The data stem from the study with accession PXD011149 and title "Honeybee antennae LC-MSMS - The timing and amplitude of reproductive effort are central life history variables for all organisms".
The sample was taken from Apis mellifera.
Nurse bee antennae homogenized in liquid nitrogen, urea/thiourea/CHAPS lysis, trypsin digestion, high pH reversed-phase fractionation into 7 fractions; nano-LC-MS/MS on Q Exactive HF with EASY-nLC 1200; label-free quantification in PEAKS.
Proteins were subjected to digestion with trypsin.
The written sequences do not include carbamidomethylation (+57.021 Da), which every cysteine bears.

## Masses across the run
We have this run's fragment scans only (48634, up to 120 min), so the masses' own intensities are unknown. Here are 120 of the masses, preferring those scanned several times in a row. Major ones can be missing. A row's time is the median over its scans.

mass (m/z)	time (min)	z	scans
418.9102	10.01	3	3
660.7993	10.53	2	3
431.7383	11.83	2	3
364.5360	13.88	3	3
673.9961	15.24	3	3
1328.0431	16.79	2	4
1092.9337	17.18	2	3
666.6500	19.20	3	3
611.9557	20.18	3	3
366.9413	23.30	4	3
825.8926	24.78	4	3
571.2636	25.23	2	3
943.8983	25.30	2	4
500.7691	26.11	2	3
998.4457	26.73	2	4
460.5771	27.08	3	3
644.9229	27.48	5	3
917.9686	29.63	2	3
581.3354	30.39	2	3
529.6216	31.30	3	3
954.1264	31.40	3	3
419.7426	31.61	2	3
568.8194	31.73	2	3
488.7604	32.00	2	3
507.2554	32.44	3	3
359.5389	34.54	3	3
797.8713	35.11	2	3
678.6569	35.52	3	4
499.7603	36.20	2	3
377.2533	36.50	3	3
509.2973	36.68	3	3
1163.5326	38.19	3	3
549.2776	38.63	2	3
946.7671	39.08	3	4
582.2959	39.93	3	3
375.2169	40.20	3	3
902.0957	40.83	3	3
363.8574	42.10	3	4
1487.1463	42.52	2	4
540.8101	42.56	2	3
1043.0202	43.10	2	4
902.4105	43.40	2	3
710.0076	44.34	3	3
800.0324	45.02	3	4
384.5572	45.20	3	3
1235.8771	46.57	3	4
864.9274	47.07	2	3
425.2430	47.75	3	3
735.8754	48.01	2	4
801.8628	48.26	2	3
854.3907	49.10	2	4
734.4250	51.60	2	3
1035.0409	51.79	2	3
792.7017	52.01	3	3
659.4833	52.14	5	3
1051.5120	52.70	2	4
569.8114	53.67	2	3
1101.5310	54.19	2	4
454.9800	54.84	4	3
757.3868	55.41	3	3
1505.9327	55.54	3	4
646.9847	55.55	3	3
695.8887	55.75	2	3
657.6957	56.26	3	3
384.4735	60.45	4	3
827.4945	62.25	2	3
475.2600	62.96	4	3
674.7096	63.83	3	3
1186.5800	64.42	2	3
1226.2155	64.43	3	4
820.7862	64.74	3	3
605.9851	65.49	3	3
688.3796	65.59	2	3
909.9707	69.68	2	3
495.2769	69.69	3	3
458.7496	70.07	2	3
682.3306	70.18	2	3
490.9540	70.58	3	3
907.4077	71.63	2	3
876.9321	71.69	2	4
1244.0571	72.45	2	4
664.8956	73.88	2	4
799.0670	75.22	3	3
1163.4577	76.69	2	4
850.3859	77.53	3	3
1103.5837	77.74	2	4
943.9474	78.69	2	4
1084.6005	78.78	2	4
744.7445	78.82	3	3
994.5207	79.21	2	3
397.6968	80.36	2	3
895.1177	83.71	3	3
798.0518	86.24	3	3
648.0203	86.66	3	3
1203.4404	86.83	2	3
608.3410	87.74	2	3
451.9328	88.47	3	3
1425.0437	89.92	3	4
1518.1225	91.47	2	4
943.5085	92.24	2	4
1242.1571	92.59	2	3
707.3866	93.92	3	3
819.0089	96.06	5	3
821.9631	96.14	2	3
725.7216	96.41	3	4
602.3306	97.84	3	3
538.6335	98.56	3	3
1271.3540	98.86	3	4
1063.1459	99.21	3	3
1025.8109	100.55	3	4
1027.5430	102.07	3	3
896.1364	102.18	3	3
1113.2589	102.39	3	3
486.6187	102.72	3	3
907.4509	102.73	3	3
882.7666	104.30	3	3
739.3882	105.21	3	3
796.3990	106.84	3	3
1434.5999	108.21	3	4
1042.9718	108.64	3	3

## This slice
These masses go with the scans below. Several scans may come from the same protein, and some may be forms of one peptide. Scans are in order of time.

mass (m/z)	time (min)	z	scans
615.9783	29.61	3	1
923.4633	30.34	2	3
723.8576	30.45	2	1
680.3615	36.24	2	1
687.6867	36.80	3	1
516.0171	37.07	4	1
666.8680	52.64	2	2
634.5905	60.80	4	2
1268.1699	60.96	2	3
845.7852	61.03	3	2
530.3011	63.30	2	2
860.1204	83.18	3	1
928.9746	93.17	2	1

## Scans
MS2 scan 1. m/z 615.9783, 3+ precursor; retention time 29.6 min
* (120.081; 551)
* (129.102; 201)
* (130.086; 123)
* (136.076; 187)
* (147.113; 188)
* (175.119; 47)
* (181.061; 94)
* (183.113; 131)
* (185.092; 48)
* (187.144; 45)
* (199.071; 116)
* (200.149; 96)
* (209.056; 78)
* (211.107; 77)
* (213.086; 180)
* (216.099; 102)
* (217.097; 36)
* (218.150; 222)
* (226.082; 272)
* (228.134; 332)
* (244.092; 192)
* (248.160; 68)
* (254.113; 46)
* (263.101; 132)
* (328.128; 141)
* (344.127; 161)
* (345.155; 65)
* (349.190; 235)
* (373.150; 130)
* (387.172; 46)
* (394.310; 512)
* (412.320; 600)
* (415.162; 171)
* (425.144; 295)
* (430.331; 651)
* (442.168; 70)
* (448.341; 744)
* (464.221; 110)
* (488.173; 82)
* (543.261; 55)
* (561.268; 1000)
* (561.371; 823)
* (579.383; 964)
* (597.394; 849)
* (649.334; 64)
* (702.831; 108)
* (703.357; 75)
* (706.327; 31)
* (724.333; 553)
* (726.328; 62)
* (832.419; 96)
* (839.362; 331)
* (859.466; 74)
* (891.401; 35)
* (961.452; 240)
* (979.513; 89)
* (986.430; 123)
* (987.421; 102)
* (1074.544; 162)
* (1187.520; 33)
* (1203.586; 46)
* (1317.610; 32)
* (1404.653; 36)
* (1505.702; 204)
Candidate: LNITSNELEEERAEAK, probability 90%
From: Malate dehydrogenase (A0A7D5H8A8)
Interpreted peaks:
* 147.11 = y1
* 218.15 = y2
* 832.42 = y7
* 961.45 = y8
* 1074.54 = y9
* 1203.59 = y10
* 1317.61 = y11
* 1404.65 = y12
* 702.83 = y12(2+)
* 1505.70 = y13
* 228.13 = b2
* 129.10 = y1-H2O
* 130.09 = y1-NH3
* 211.11 = b2-NH3
* 706.33 = b12-NH3(2+)

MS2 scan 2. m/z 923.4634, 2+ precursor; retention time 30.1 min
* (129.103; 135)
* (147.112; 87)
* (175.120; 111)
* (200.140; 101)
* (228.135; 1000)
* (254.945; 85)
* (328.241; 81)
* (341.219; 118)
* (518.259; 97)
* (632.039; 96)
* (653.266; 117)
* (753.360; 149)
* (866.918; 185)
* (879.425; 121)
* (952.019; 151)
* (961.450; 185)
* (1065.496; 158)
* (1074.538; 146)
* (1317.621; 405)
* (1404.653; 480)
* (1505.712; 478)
The same neutral mass as scan 1, at another charge. Recurring here: that scan's b2, y1, y8, y9, y11, y12 and y13.
Candidate: LNITSNELEEERAEAK, probability 99%
From: Malate dehydrogenase (A0A7D5H8A8)
Interpreted peaks:
* 147.11 = y1
* 961.45 = y8
* 1074.54 = y9
* 1317.62 = y11
* 1404.65 = y12
* 1505.71 = y13
* 753.36 = y13(2+)
* 866.92 = y15(2+)
* 228.14 = b2
* 341.22 = b3
* 129.10 = y1-H2O
* 200.14 = a2

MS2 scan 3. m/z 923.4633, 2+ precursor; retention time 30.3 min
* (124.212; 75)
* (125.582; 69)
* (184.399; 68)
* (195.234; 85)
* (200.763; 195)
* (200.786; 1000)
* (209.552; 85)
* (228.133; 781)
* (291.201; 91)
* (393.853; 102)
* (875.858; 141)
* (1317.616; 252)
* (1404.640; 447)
The same precursor as scan 2 and at about the same time. Recurring here: scan 2's b2, y11 and y12.
Candidate: LNITSNELEEERAEAK, probability 60% or none of these, probability 40%
From: Malate dehydrogenase (A0A7D5H8A8), if the peptide is right
Interpreted peaks:
* 1317.62 = y11
* 1404.64 = y12
* 228.13 = b2

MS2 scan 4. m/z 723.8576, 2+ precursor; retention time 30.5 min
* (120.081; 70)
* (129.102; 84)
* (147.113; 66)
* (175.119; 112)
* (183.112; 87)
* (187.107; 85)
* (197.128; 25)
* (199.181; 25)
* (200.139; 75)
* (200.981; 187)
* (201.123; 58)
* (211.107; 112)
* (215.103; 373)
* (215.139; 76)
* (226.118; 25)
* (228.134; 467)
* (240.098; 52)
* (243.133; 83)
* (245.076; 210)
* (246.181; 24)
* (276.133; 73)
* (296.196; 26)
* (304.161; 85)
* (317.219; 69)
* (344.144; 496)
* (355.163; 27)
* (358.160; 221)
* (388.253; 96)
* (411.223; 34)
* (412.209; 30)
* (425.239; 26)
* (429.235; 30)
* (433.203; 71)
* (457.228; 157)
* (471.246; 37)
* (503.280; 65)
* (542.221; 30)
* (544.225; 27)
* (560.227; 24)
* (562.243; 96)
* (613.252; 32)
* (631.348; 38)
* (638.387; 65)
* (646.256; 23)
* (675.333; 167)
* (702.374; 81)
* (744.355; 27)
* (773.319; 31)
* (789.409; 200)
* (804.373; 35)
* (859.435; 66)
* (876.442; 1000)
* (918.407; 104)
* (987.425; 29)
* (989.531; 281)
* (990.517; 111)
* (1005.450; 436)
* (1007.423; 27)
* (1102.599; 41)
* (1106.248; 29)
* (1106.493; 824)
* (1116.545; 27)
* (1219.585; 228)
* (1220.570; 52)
Compared with scan 2, this peptide measures about 399.21 Da lighter. The peaks in common include scan 2's b2. Shifted by that mass: that scan's y8 to 562.24 (y4 here), y9 to 675.33 (y5 here), y11 to 918.41 (y7 here), y12 to 1005.45 (y8 here), y13 to 1106.49 (y9 here).
Candidate: LNITSNELEEER, probability 99%
From: Malate dehydrogenase (A0A7D5H8A8)
Interpreted peaks:
* 175.12 = y1
* 304.16 = y2
* 433.20 = y3
* 562.24 = y4
* 675.33 = y5
* 804.37 = y6
* 918.41 = y7
* 1005.45 = y8
* 1106.49 = y9
* 1219.59 = y10
* 228.13 = b2
* 987.43 = y8-H2O
* 211.11 = b2-NH3
* 425.24 = b4-NH3
* 200.14 = a2
Likely co-fragmented peptide: VDELISSAQDAAVK (2+, m/z 723.38): y1 147.11, b2 215.10, y2 246.18, y3 317.22, b3 344.14, y4 388.25, b4 457.23, y5 503.28, y7 702.37, y8 789.41, y9 876.44, y10 989.53

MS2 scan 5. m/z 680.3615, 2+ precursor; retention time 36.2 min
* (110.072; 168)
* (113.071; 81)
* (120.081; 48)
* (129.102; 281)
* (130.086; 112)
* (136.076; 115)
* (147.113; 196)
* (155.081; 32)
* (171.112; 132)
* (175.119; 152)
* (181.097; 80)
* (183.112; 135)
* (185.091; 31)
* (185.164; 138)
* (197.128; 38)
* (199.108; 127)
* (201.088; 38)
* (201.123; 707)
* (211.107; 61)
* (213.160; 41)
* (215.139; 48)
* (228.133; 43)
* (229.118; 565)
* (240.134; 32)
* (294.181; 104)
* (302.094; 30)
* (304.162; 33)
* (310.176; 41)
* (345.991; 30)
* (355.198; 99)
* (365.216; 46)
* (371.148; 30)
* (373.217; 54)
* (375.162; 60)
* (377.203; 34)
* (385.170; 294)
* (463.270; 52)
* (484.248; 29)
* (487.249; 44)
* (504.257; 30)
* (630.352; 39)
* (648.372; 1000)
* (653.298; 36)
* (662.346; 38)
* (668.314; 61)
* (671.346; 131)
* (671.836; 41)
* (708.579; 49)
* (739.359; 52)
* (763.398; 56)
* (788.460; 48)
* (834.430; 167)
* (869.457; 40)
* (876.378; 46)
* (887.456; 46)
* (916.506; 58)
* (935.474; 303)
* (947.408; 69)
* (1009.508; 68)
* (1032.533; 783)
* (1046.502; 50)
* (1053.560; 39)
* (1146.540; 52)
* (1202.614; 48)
Candidate: EVVPTADPSVAFK, probability 99%
From: Malate dehydrogenase (A0A7D5H8A8)
Interpreted peaks:
* 147.11 = y1
* 294.18 = y2
* 365.22 = y3
* 648.37 = y6
* 763.40 = y7
* 834.43 = y8
* 935.47 = y9
* 1032.53 = y10
* 229.12 = b2
* 129.10 = y1-H2O
* 130.09 = y1-NH3
* 630.35 = y6-H2O
* 211.11 = b2-H2O
* 310.18 = b3-H2O
* 201.12 = a2
* 671.35 = precursor-H2O(2+)
* 671.84 = precursor-NH3(2+)
* 171.11 = VA internal
* 181.10 = PT-H2O internal
* 185.09 = PS internal
* 197.13 = VP internal
* 199.11 = PT internal
* 355.20 = PSVA internal
* 385.17 = PTAD internal
* 120.08 = imm. F

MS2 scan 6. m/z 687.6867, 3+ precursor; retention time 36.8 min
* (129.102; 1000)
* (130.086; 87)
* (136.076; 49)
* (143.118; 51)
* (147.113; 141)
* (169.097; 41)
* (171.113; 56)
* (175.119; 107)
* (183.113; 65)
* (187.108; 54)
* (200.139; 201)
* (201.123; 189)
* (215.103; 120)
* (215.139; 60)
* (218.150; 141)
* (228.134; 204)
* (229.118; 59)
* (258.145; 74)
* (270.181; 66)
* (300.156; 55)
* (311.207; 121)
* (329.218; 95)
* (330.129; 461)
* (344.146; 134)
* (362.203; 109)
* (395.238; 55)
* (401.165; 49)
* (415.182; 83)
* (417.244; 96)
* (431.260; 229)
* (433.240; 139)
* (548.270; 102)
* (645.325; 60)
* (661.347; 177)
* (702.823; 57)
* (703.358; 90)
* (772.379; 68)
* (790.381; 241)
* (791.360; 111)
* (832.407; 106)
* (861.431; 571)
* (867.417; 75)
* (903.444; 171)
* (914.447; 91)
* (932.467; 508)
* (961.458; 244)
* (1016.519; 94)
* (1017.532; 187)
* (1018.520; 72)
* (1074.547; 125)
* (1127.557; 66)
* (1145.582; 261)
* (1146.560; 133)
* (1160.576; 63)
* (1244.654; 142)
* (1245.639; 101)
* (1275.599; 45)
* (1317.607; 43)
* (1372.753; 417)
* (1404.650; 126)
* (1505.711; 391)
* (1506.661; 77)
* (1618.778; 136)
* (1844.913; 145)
Relative to scan 1, the neutral mass is about 215.13 Da heavier. Shared peaks include scan 1's y2, y7, y8, y9, y11, y12, y12(2+) and y13.
Candidate: SKLNITSNELEEERAEAK, probability 99%
From: Malate dehydrogenase (A0A7D5H8A8)
Interpreted peaks:
* 147.11 = y1
* 218.15 = y2
* 832.41 = y7
* 961.46 = y8
* 1074.55 = y9
* 1317.61 = y11
* 1404.65 = y12
* 702.82 = y12(2+)
* 1505.71 = y13
* 1618.78 = y14
* 329.22 = b3
* 129.10 = y1-H2O
* 130.09 = y1-NH3
* 200.14 = y2-H2O
* 201.12 = y2-NH3
* 914.45 = y16-H2O(2+)
* 311.21 = b3-H2O
Likely co-fragmented peptide: VDDLAAELDASQK (2+, m/z 687.84): b2 215.10, b3 330.13, y3 362.20, y4 433.24, y5 548.27, y6 661.35, y8 861.43, y9 932.47, y11 1160.58, y12 1275.60

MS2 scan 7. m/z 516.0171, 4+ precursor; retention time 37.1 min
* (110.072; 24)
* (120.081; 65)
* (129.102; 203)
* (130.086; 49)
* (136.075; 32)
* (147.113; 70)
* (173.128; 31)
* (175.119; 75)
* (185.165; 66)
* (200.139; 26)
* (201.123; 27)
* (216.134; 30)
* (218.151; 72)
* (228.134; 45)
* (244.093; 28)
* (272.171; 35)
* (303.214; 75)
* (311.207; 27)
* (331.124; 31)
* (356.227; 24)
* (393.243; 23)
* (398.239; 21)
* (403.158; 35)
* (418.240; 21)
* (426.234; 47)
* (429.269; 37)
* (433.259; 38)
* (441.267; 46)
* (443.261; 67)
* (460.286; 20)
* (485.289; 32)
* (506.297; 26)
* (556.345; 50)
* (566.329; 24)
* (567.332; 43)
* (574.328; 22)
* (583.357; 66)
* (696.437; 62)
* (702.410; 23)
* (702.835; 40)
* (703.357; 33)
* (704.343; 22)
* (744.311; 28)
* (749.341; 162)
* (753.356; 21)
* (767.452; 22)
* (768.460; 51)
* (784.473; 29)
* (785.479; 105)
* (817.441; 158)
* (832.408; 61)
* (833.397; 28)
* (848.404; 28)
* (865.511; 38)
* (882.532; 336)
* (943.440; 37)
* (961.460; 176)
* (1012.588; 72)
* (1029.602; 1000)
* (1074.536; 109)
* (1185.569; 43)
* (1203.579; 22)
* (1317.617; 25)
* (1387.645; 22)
Same neutral mass as scan 6, in a different charge state and at about the same time. The peaks in common include scan 6's y1, y2, y7, y8, y9, y11 and y12(2+).
Candidate: SKLNITSNELEEERAEAK, probability 99%
From: Malate dehydrogenase (A0A7D5H8A8)
Interpreted peaks:
* 147.11 = y1
* 218.15 = y2
* 574.33 = y5
* 832.41 = y7
* 961.46 = y8
* 1074.54 = y9
* 1203.58 = y10
* 1317.62 = y11
* 702.84 = y12(2+)
* 753.36 = y13(2+)
* 216.13 = b2
* 443.26 = b4
* 556.35 = b5
* 129.10 = y1-H2O
* 130.09 = y1-NH3
* 200.14 = y2-H2O
* 201.12 = y2-NH3
* 943.44 = y8-H2O
* 1185.57 = y10-H2O
* 1387.65 = y12-NH3
* 311.21 = b3-H2O
* 426.23 = b4-NH3
* 331.12 = SNE internal
* 356.23 = KLN internal

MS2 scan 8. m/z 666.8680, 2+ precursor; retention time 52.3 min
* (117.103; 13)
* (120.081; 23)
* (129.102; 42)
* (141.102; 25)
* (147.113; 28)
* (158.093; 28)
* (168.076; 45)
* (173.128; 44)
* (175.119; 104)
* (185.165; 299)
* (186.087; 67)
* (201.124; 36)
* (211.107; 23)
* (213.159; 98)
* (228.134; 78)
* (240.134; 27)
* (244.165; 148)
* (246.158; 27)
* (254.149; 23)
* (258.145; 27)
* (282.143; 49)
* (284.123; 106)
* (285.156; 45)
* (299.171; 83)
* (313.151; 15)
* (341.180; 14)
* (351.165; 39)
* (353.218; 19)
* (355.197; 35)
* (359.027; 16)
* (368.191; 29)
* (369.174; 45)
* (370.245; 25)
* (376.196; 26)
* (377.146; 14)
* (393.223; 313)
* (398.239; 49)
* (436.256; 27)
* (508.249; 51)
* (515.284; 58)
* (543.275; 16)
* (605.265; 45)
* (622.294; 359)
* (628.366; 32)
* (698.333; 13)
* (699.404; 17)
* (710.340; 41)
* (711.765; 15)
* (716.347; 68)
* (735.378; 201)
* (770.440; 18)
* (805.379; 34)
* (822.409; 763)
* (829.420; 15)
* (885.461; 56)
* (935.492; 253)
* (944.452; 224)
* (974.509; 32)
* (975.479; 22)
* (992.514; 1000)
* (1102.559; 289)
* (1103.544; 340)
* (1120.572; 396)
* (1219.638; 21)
Candidate: IVQGLSINDFAR, probability 99%
From: Malate dehydrogenase (A0A7D5H8A8)
Interpreted peaks:
* 175.12 = y1
* 246.16 = y2
* 393.22 = y3
* 508.25 = y4
* 622.29 = y5
* 735.38 = y6
* 368.19 = y6(2+)
* 822.41 = y7
* 935.49 = y8
* 992.51 = y9
* 1120.57 = y10
* 1219.64 = y11
* 213.16 = b2
* 398.24 = b4
* 158.09 = y1-NH3
* 376.20 = y3-NH3
* 605.27 = y5-NH3
* 805.38 = y7-NH3
* 974.51 = y9-H2O
* 975.48 = y9-NH3
* 1102.56 = y10-H2O
* 1103.54 = y10-NH3
* 185.17 = a2
* 370.25 = a4
* 173.13 = LS-CO internal
* 186.09 = QG internal
* 201.12 = LS internal
* 228.13 = VQ internal
* 285.16 = VQG internal
* 299.17 = QGL internal
* 377.15 = NDF internal
* 120.08 = imm. F
Likely co-fragmented peptide: KETIEDLDPADAALAAEPK (3+, m/z 666.34): y1 147.11, y2 244.17, b2 258.15, y5 515.28, y6 628.37, y7 699.40, b6 716.35, y8 770.44, y9 885.46, b8 944.45

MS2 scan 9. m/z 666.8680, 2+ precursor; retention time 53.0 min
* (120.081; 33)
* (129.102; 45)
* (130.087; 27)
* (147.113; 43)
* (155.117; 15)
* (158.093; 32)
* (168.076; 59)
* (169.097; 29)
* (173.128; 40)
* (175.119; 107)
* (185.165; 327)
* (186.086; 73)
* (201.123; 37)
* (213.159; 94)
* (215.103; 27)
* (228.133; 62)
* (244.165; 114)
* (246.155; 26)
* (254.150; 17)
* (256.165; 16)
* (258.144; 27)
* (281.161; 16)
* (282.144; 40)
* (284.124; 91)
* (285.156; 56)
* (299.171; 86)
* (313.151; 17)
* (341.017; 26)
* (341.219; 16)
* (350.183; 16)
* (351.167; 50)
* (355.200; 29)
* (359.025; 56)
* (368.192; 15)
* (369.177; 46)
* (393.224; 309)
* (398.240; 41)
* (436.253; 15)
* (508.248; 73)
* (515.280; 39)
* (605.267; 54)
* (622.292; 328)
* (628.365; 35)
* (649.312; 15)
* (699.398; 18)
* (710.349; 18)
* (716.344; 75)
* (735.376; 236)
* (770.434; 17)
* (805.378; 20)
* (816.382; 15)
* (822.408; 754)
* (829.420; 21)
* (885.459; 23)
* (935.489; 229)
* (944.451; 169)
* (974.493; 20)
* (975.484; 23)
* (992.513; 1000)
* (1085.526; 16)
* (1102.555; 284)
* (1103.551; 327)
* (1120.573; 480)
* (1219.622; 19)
Same precursor as scan 8. Recurring here: scan 8's y4, y5, y6, y6(2+), y7, y8, y9 and y10.
Candidate: IVQGLSINDFAR, probability 99%
From: Malate dehydrogenase (A0A7D5H8A8)
Interpreted peaks:
* 175.12 = y1
* 246.16 = y2
* 393.22 = y3
* 508.25 = y4
* 622.29 = y5
* 735.38 = y6
* 368.19 = y6(2+)
* 822.41 = y7
* 935.49 = y8
* 992.51 = y9
* 1120.57 = y10
* 213.16 = b2
* 341.22 = b3
* 398.24 = b4
* 158.09 = y1-NH3
* 605.27 = y5-NH3
* 805.38 = y7-NH3
* 975.48 = y9-NH3
* 1102.56 = y10-H2O
* 1103.55 = y10-NH3
* 185.17 = a2
* 173.13 = LS-CO internal
* 186.09 = QG internal
* 201.12 = LS internal
* 228.13 = VQ internal
* 258.14 = GLS internal
* 285.16 = VQG internal
* 299.17 = QGL internal
* 120.08 = imm. F

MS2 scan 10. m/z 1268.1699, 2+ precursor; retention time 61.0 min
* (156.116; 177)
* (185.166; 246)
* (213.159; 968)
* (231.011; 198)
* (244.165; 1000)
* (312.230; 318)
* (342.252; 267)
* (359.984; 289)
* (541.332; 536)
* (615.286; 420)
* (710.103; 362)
Candidate: VLVVGNPANTNALICSHYAPSIPK, probability 60% or none of these, probability 40%
From: Malate dehydrogenase (A0A7D5H8A8), if the peptide is right
Interpreted peaks:
* 244.17 = y2
* 541.33 = y5
* 213.16 = b2
* 312.23 = b3
* 185.17 = a2

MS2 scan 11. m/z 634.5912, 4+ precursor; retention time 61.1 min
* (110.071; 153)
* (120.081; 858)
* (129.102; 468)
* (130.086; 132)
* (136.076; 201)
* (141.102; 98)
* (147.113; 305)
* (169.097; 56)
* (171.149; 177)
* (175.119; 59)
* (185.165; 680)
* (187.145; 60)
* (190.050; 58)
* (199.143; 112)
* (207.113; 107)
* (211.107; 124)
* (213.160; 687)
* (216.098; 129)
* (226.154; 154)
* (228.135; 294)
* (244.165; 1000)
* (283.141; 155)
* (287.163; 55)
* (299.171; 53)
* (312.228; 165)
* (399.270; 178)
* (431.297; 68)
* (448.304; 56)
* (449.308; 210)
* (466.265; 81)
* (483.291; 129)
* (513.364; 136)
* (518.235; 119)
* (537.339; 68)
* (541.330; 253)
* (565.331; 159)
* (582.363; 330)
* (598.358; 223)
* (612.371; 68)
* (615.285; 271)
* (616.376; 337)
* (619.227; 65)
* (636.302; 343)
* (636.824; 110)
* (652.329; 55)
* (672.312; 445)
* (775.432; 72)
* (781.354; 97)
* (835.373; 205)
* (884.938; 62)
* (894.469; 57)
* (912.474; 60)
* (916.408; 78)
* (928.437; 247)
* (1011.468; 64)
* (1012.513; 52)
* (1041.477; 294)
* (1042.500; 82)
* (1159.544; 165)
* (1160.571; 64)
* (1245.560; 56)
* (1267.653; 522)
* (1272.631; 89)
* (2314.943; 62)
Candidate: VLVVGNPANTNALICSHYAPSIPK, probability 90%
From: Malate dehydrogenase (A0A7D5H8A8)
Interpreted peaks:
* 147.11 = y1
* 244.17 = y2
* 541.33 = y5
* 612.37 = y6
* 775.43 = y7
* 1159.54 = y10
* 1272.63 = y11
* 636.82 = y11(2+)
* 213.16 = b2
* 312.23 = b3
* 582.36 = b6
* 129.10 = y1-H2O
* 130.09 = y1-NH3
* 226.15 = y2-H2O
* 894.47 = y8-H2O
* 884.94 = y16-NH3(2+)
* 565.33 = b6-NH3
* 185.17 = a2
* 283.14 = NPA internal
* 299.17 = NAL internal
* 110.07 = imm. H
* 136.08 = imm. Y

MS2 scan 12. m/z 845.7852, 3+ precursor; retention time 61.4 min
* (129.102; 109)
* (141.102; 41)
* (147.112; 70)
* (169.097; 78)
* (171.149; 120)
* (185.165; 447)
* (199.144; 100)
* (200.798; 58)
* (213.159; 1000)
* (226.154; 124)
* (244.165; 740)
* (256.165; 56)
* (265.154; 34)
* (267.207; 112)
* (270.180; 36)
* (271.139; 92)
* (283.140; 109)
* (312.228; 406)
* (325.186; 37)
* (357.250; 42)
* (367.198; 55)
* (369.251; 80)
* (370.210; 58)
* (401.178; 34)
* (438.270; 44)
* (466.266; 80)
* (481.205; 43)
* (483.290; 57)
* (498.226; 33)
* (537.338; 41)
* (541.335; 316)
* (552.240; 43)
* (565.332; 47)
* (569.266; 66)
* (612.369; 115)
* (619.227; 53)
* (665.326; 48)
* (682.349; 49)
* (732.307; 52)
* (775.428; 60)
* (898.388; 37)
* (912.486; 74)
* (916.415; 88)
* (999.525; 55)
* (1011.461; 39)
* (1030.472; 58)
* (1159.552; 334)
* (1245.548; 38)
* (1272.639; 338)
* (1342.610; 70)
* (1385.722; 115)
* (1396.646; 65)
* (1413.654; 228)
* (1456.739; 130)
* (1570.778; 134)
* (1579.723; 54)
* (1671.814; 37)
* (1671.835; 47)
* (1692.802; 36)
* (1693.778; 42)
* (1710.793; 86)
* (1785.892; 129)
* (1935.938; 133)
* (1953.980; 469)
Same neutral mass as scan 11, in a different charge state and at about the same time. The peaks in common include scan 11's b3, y1, y2, y5, y6, y7, y10 and y11.
Candidate: VLVVGNPANTNALICSHYAPSIPK, probability 99%
From: Malate dehydrogenase (A0A7D5H8A8)
Interpreted peaks:
* 147.11 = y1
* 244.17 = y2
* 357.25 = y3
* 541.34 = y5
* 612.37 = y6
* 775.43 = y7
* 912.49 = y8
* 999.53 = y9
* 1159.55 = y10
* 1272.64 = y11
* 1385.72 = y12
* 1671.84 = y15
* 1785.89 = y16
* 1953.98 = y18
* 213.16 = b2
* 312.23 = b3
* 129.10 = y1-H2O
* 226.15 = y2-H2O
* 565.33 = b6-NH3
* 185.17 = a2
* 141.10 = PA-CO internal
* 169.10 = PA internal
* 171.15 = VV-CO internal
* 199.14 = VV internal
* 256.17 = VVG internal
* 271.14 = VGN internal
* 283.14 = NPA internal
* 369.25 = LVVG internal
* 370.21 = VVGN internal
* 401.18 = ANTN internal
* 498.23 = PANTN internal
* 569.27 = PANTNA internal

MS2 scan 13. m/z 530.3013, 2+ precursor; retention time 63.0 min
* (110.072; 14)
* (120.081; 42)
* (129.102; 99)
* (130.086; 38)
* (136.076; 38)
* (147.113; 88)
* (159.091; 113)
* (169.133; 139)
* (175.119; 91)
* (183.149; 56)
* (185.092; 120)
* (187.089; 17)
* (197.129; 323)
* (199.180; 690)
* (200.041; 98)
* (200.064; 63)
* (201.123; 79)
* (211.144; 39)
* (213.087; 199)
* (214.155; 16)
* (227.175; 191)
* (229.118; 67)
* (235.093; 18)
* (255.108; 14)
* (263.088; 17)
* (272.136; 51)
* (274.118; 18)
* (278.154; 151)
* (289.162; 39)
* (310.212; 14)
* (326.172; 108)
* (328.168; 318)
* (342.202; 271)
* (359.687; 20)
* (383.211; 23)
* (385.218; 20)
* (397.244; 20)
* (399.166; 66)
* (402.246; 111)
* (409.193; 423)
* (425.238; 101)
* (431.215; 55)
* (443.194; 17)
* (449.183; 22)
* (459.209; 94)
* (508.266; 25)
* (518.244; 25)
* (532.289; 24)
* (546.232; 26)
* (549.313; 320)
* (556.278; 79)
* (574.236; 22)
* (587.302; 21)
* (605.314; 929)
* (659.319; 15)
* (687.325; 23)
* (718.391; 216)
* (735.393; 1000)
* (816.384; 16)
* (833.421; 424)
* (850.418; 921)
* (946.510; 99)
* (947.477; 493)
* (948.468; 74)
Candidate: LLDIPVMMK, probability 99%
From: Malate dehydrogenase (A0A7D5H8A8)
Interpreted peaks:
* 147.11 = y1
* 278.15 = y2
* 409.19 = y3
* 508.27 = y4
* 605.31 = y5
* 718.39 = y6
* 833.42 = y7
* 946.51 = y8
* 227.18 = b2
* 342.20 = b3
* 129.10 = y1-H2O
* 130.09 = y1-NH3
* 199.18 = a2
* 310.21 = IPV internal
* 328.17 = PVM internal
* 425.24 = DIPV internal
* 459.21 = PVMM internal
Likely co-fragmented peptide: IPDWFLNR (2+, m/z 530.78): y1 175.12, b2 211.14, y2 289.16, b3 326.17, y3 402.25, y4 549.31, b5 659.32, y5 735.39, y6 850.42, y7 947.48

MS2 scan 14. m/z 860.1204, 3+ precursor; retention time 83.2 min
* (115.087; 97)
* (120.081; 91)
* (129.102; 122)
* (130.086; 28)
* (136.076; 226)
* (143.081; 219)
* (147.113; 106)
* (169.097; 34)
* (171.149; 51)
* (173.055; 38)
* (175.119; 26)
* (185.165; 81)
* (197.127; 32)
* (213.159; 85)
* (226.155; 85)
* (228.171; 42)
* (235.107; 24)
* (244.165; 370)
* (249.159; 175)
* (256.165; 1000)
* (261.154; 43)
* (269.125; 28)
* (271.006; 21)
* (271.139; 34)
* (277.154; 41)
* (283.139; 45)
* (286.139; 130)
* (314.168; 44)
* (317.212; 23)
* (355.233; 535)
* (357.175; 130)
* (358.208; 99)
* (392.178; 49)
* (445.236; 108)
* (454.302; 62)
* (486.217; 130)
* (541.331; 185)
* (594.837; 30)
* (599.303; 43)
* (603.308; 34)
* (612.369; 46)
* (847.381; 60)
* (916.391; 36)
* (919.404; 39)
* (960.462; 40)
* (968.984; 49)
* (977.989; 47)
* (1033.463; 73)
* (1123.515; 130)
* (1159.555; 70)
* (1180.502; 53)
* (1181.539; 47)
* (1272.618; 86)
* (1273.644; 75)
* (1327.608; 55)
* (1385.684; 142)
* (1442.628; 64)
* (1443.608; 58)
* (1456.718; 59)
Candidate: [+43.0058]-VLVVGNPANTNALICSHYAPSIPK, probability 40% or none of these, probability 60%
From: Malate dehydrogenase (A0A7D5H8A8), if the peptide is right
Interpreted peaks:
* 147.11 = y1
* 244.17 = y2
* 541.33 = y5
* 612.37 = y6
* 1159.56 = y10
* 143.08 = b1
* 256.17 = b2
* 355.23 = b3
* 454.30 = b4
* 129.10 = y1-H2O
* 130.09 = y1-NH3
* 226.16 = y2-H2O
* 968.98 = y18-NH3(2+)
* 115.09 = a1
* 228.17 = a2
* 169.10 = PA internal
* 185.17 = LV-CO internal
* 213.16 = LV internal
* 235.11 = YA internal
* 269.13 = GNP internal
* 271.14 = VGN internal
* 283.14 = NPA internal
* 136.08 = imm. Y

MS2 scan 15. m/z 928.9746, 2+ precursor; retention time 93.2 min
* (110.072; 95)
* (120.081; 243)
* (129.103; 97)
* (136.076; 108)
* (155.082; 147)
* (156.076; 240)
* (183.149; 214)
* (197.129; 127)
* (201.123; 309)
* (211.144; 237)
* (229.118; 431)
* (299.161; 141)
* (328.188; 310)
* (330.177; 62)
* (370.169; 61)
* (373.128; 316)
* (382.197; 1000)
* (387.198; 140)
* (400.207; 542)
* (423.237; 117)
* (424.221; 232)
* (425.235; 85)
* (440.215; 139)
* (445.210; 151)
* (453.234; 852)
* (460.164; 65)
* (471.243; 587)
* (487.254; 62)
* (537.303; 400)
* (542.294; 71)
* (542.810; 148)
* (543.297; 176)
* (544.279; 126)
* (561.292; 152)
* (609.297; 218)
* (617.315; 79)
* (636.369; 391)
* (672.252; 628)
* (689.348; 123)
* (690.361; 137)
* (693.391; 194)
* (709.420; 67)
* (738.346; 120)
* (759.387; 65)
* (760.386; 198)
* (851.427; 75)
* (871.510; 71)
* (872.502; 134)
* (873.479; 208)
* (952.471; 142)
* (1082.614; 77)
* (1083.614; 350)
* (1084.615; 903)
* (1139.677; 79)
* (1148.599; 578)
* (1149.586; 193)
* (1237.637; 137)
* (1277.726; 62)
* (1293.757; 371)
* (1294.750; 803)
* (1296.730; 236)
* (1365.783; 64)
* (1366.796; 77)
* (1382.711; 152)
Candidate: DIVFSFPVTIENGQYK, probability 99%
From: Malate dehydrogenase (A0A7D5H8A8)
Interpreted peaks:
* 609.30 = y5
* 738.35 = y6
* 851.43 = y7
* 952.47 = y8
* 1148.60 = y10
* 1382.71 = y12
* 229.12 = b2
* 328.19 = b3
* 129.10 = y1-H2O
* 544.28 = b5-H2O
* 201.12 = a2
* 120.08 = imm. F
* 136.08 = imm. Y

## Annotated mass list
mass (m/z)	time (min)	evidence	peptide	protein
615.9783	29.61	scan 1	LNITSNELEEERAEAK	Malate dehydrogenase (A0A7D5H8A8)
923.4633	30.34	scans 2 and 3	LNITSNELEEERAEAK	Malate dehydrogenase (A0A7D5H8A8)
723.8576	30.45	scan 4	LNITSNELEEER	Malate dehydrogenase (A0A7D5H8A8)
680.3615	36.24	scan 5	EVVPTADPSVAFK	Malate dehydrogenase (A0A7D5H8A8)
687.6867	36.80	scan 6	SKLNITSNELEEERAEAK	Malate dehydrogenase (A0A7D5H8A8)
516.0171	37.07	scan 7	SKLNITSNELEEERAEAK	Malate dehydrogenase (A0A7D5H8A8)
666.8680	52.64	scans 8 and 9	IVQGLSINDFAR	Malate dehydrogenase (A0A7D5H8A8)
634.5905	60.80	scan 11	VLVVGNPANTNALICSHYAPSIPK	Malate dehydrogenase (A0A7D5H8A8)
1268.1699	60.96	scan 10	VLVVGNPANTNALICSHYAPSIPK (uncertain)	Malate dehydrogenase (A0A7D5H8A8), if the peptide is right
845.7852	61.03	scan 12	VLVVGNPANTNALICSHYAPSIPK	Malate dehydrogenase (A0A7D5H8A8)
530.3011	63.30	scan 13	LLDIPVMMK	Malate dehydrogenase (A0A7D5H8A8)
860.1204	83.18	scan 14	[+43.0058]-VLVVGNPANTNALICSHYAPSIPK (only a guess)	Malate dehydrogenase (A0A7D5H8A8), if the peptide is right
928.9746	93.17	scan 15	DIVFSFPVTIENGQYK	Malate dehydrogenase (A0A7D5H8A8)

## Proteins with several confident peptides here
- Scans 1, 2, 4, 5, 6, 7, 8, 9, 11, 12, 13 and 15: 8 peptides of Malate dehydrogenase (A0A7D5H8A8). These scans cover residues 40-48, 67-79, 126-149 and 282-327 of its 333 residues. Scans 3, 10 and 14 may belong here too.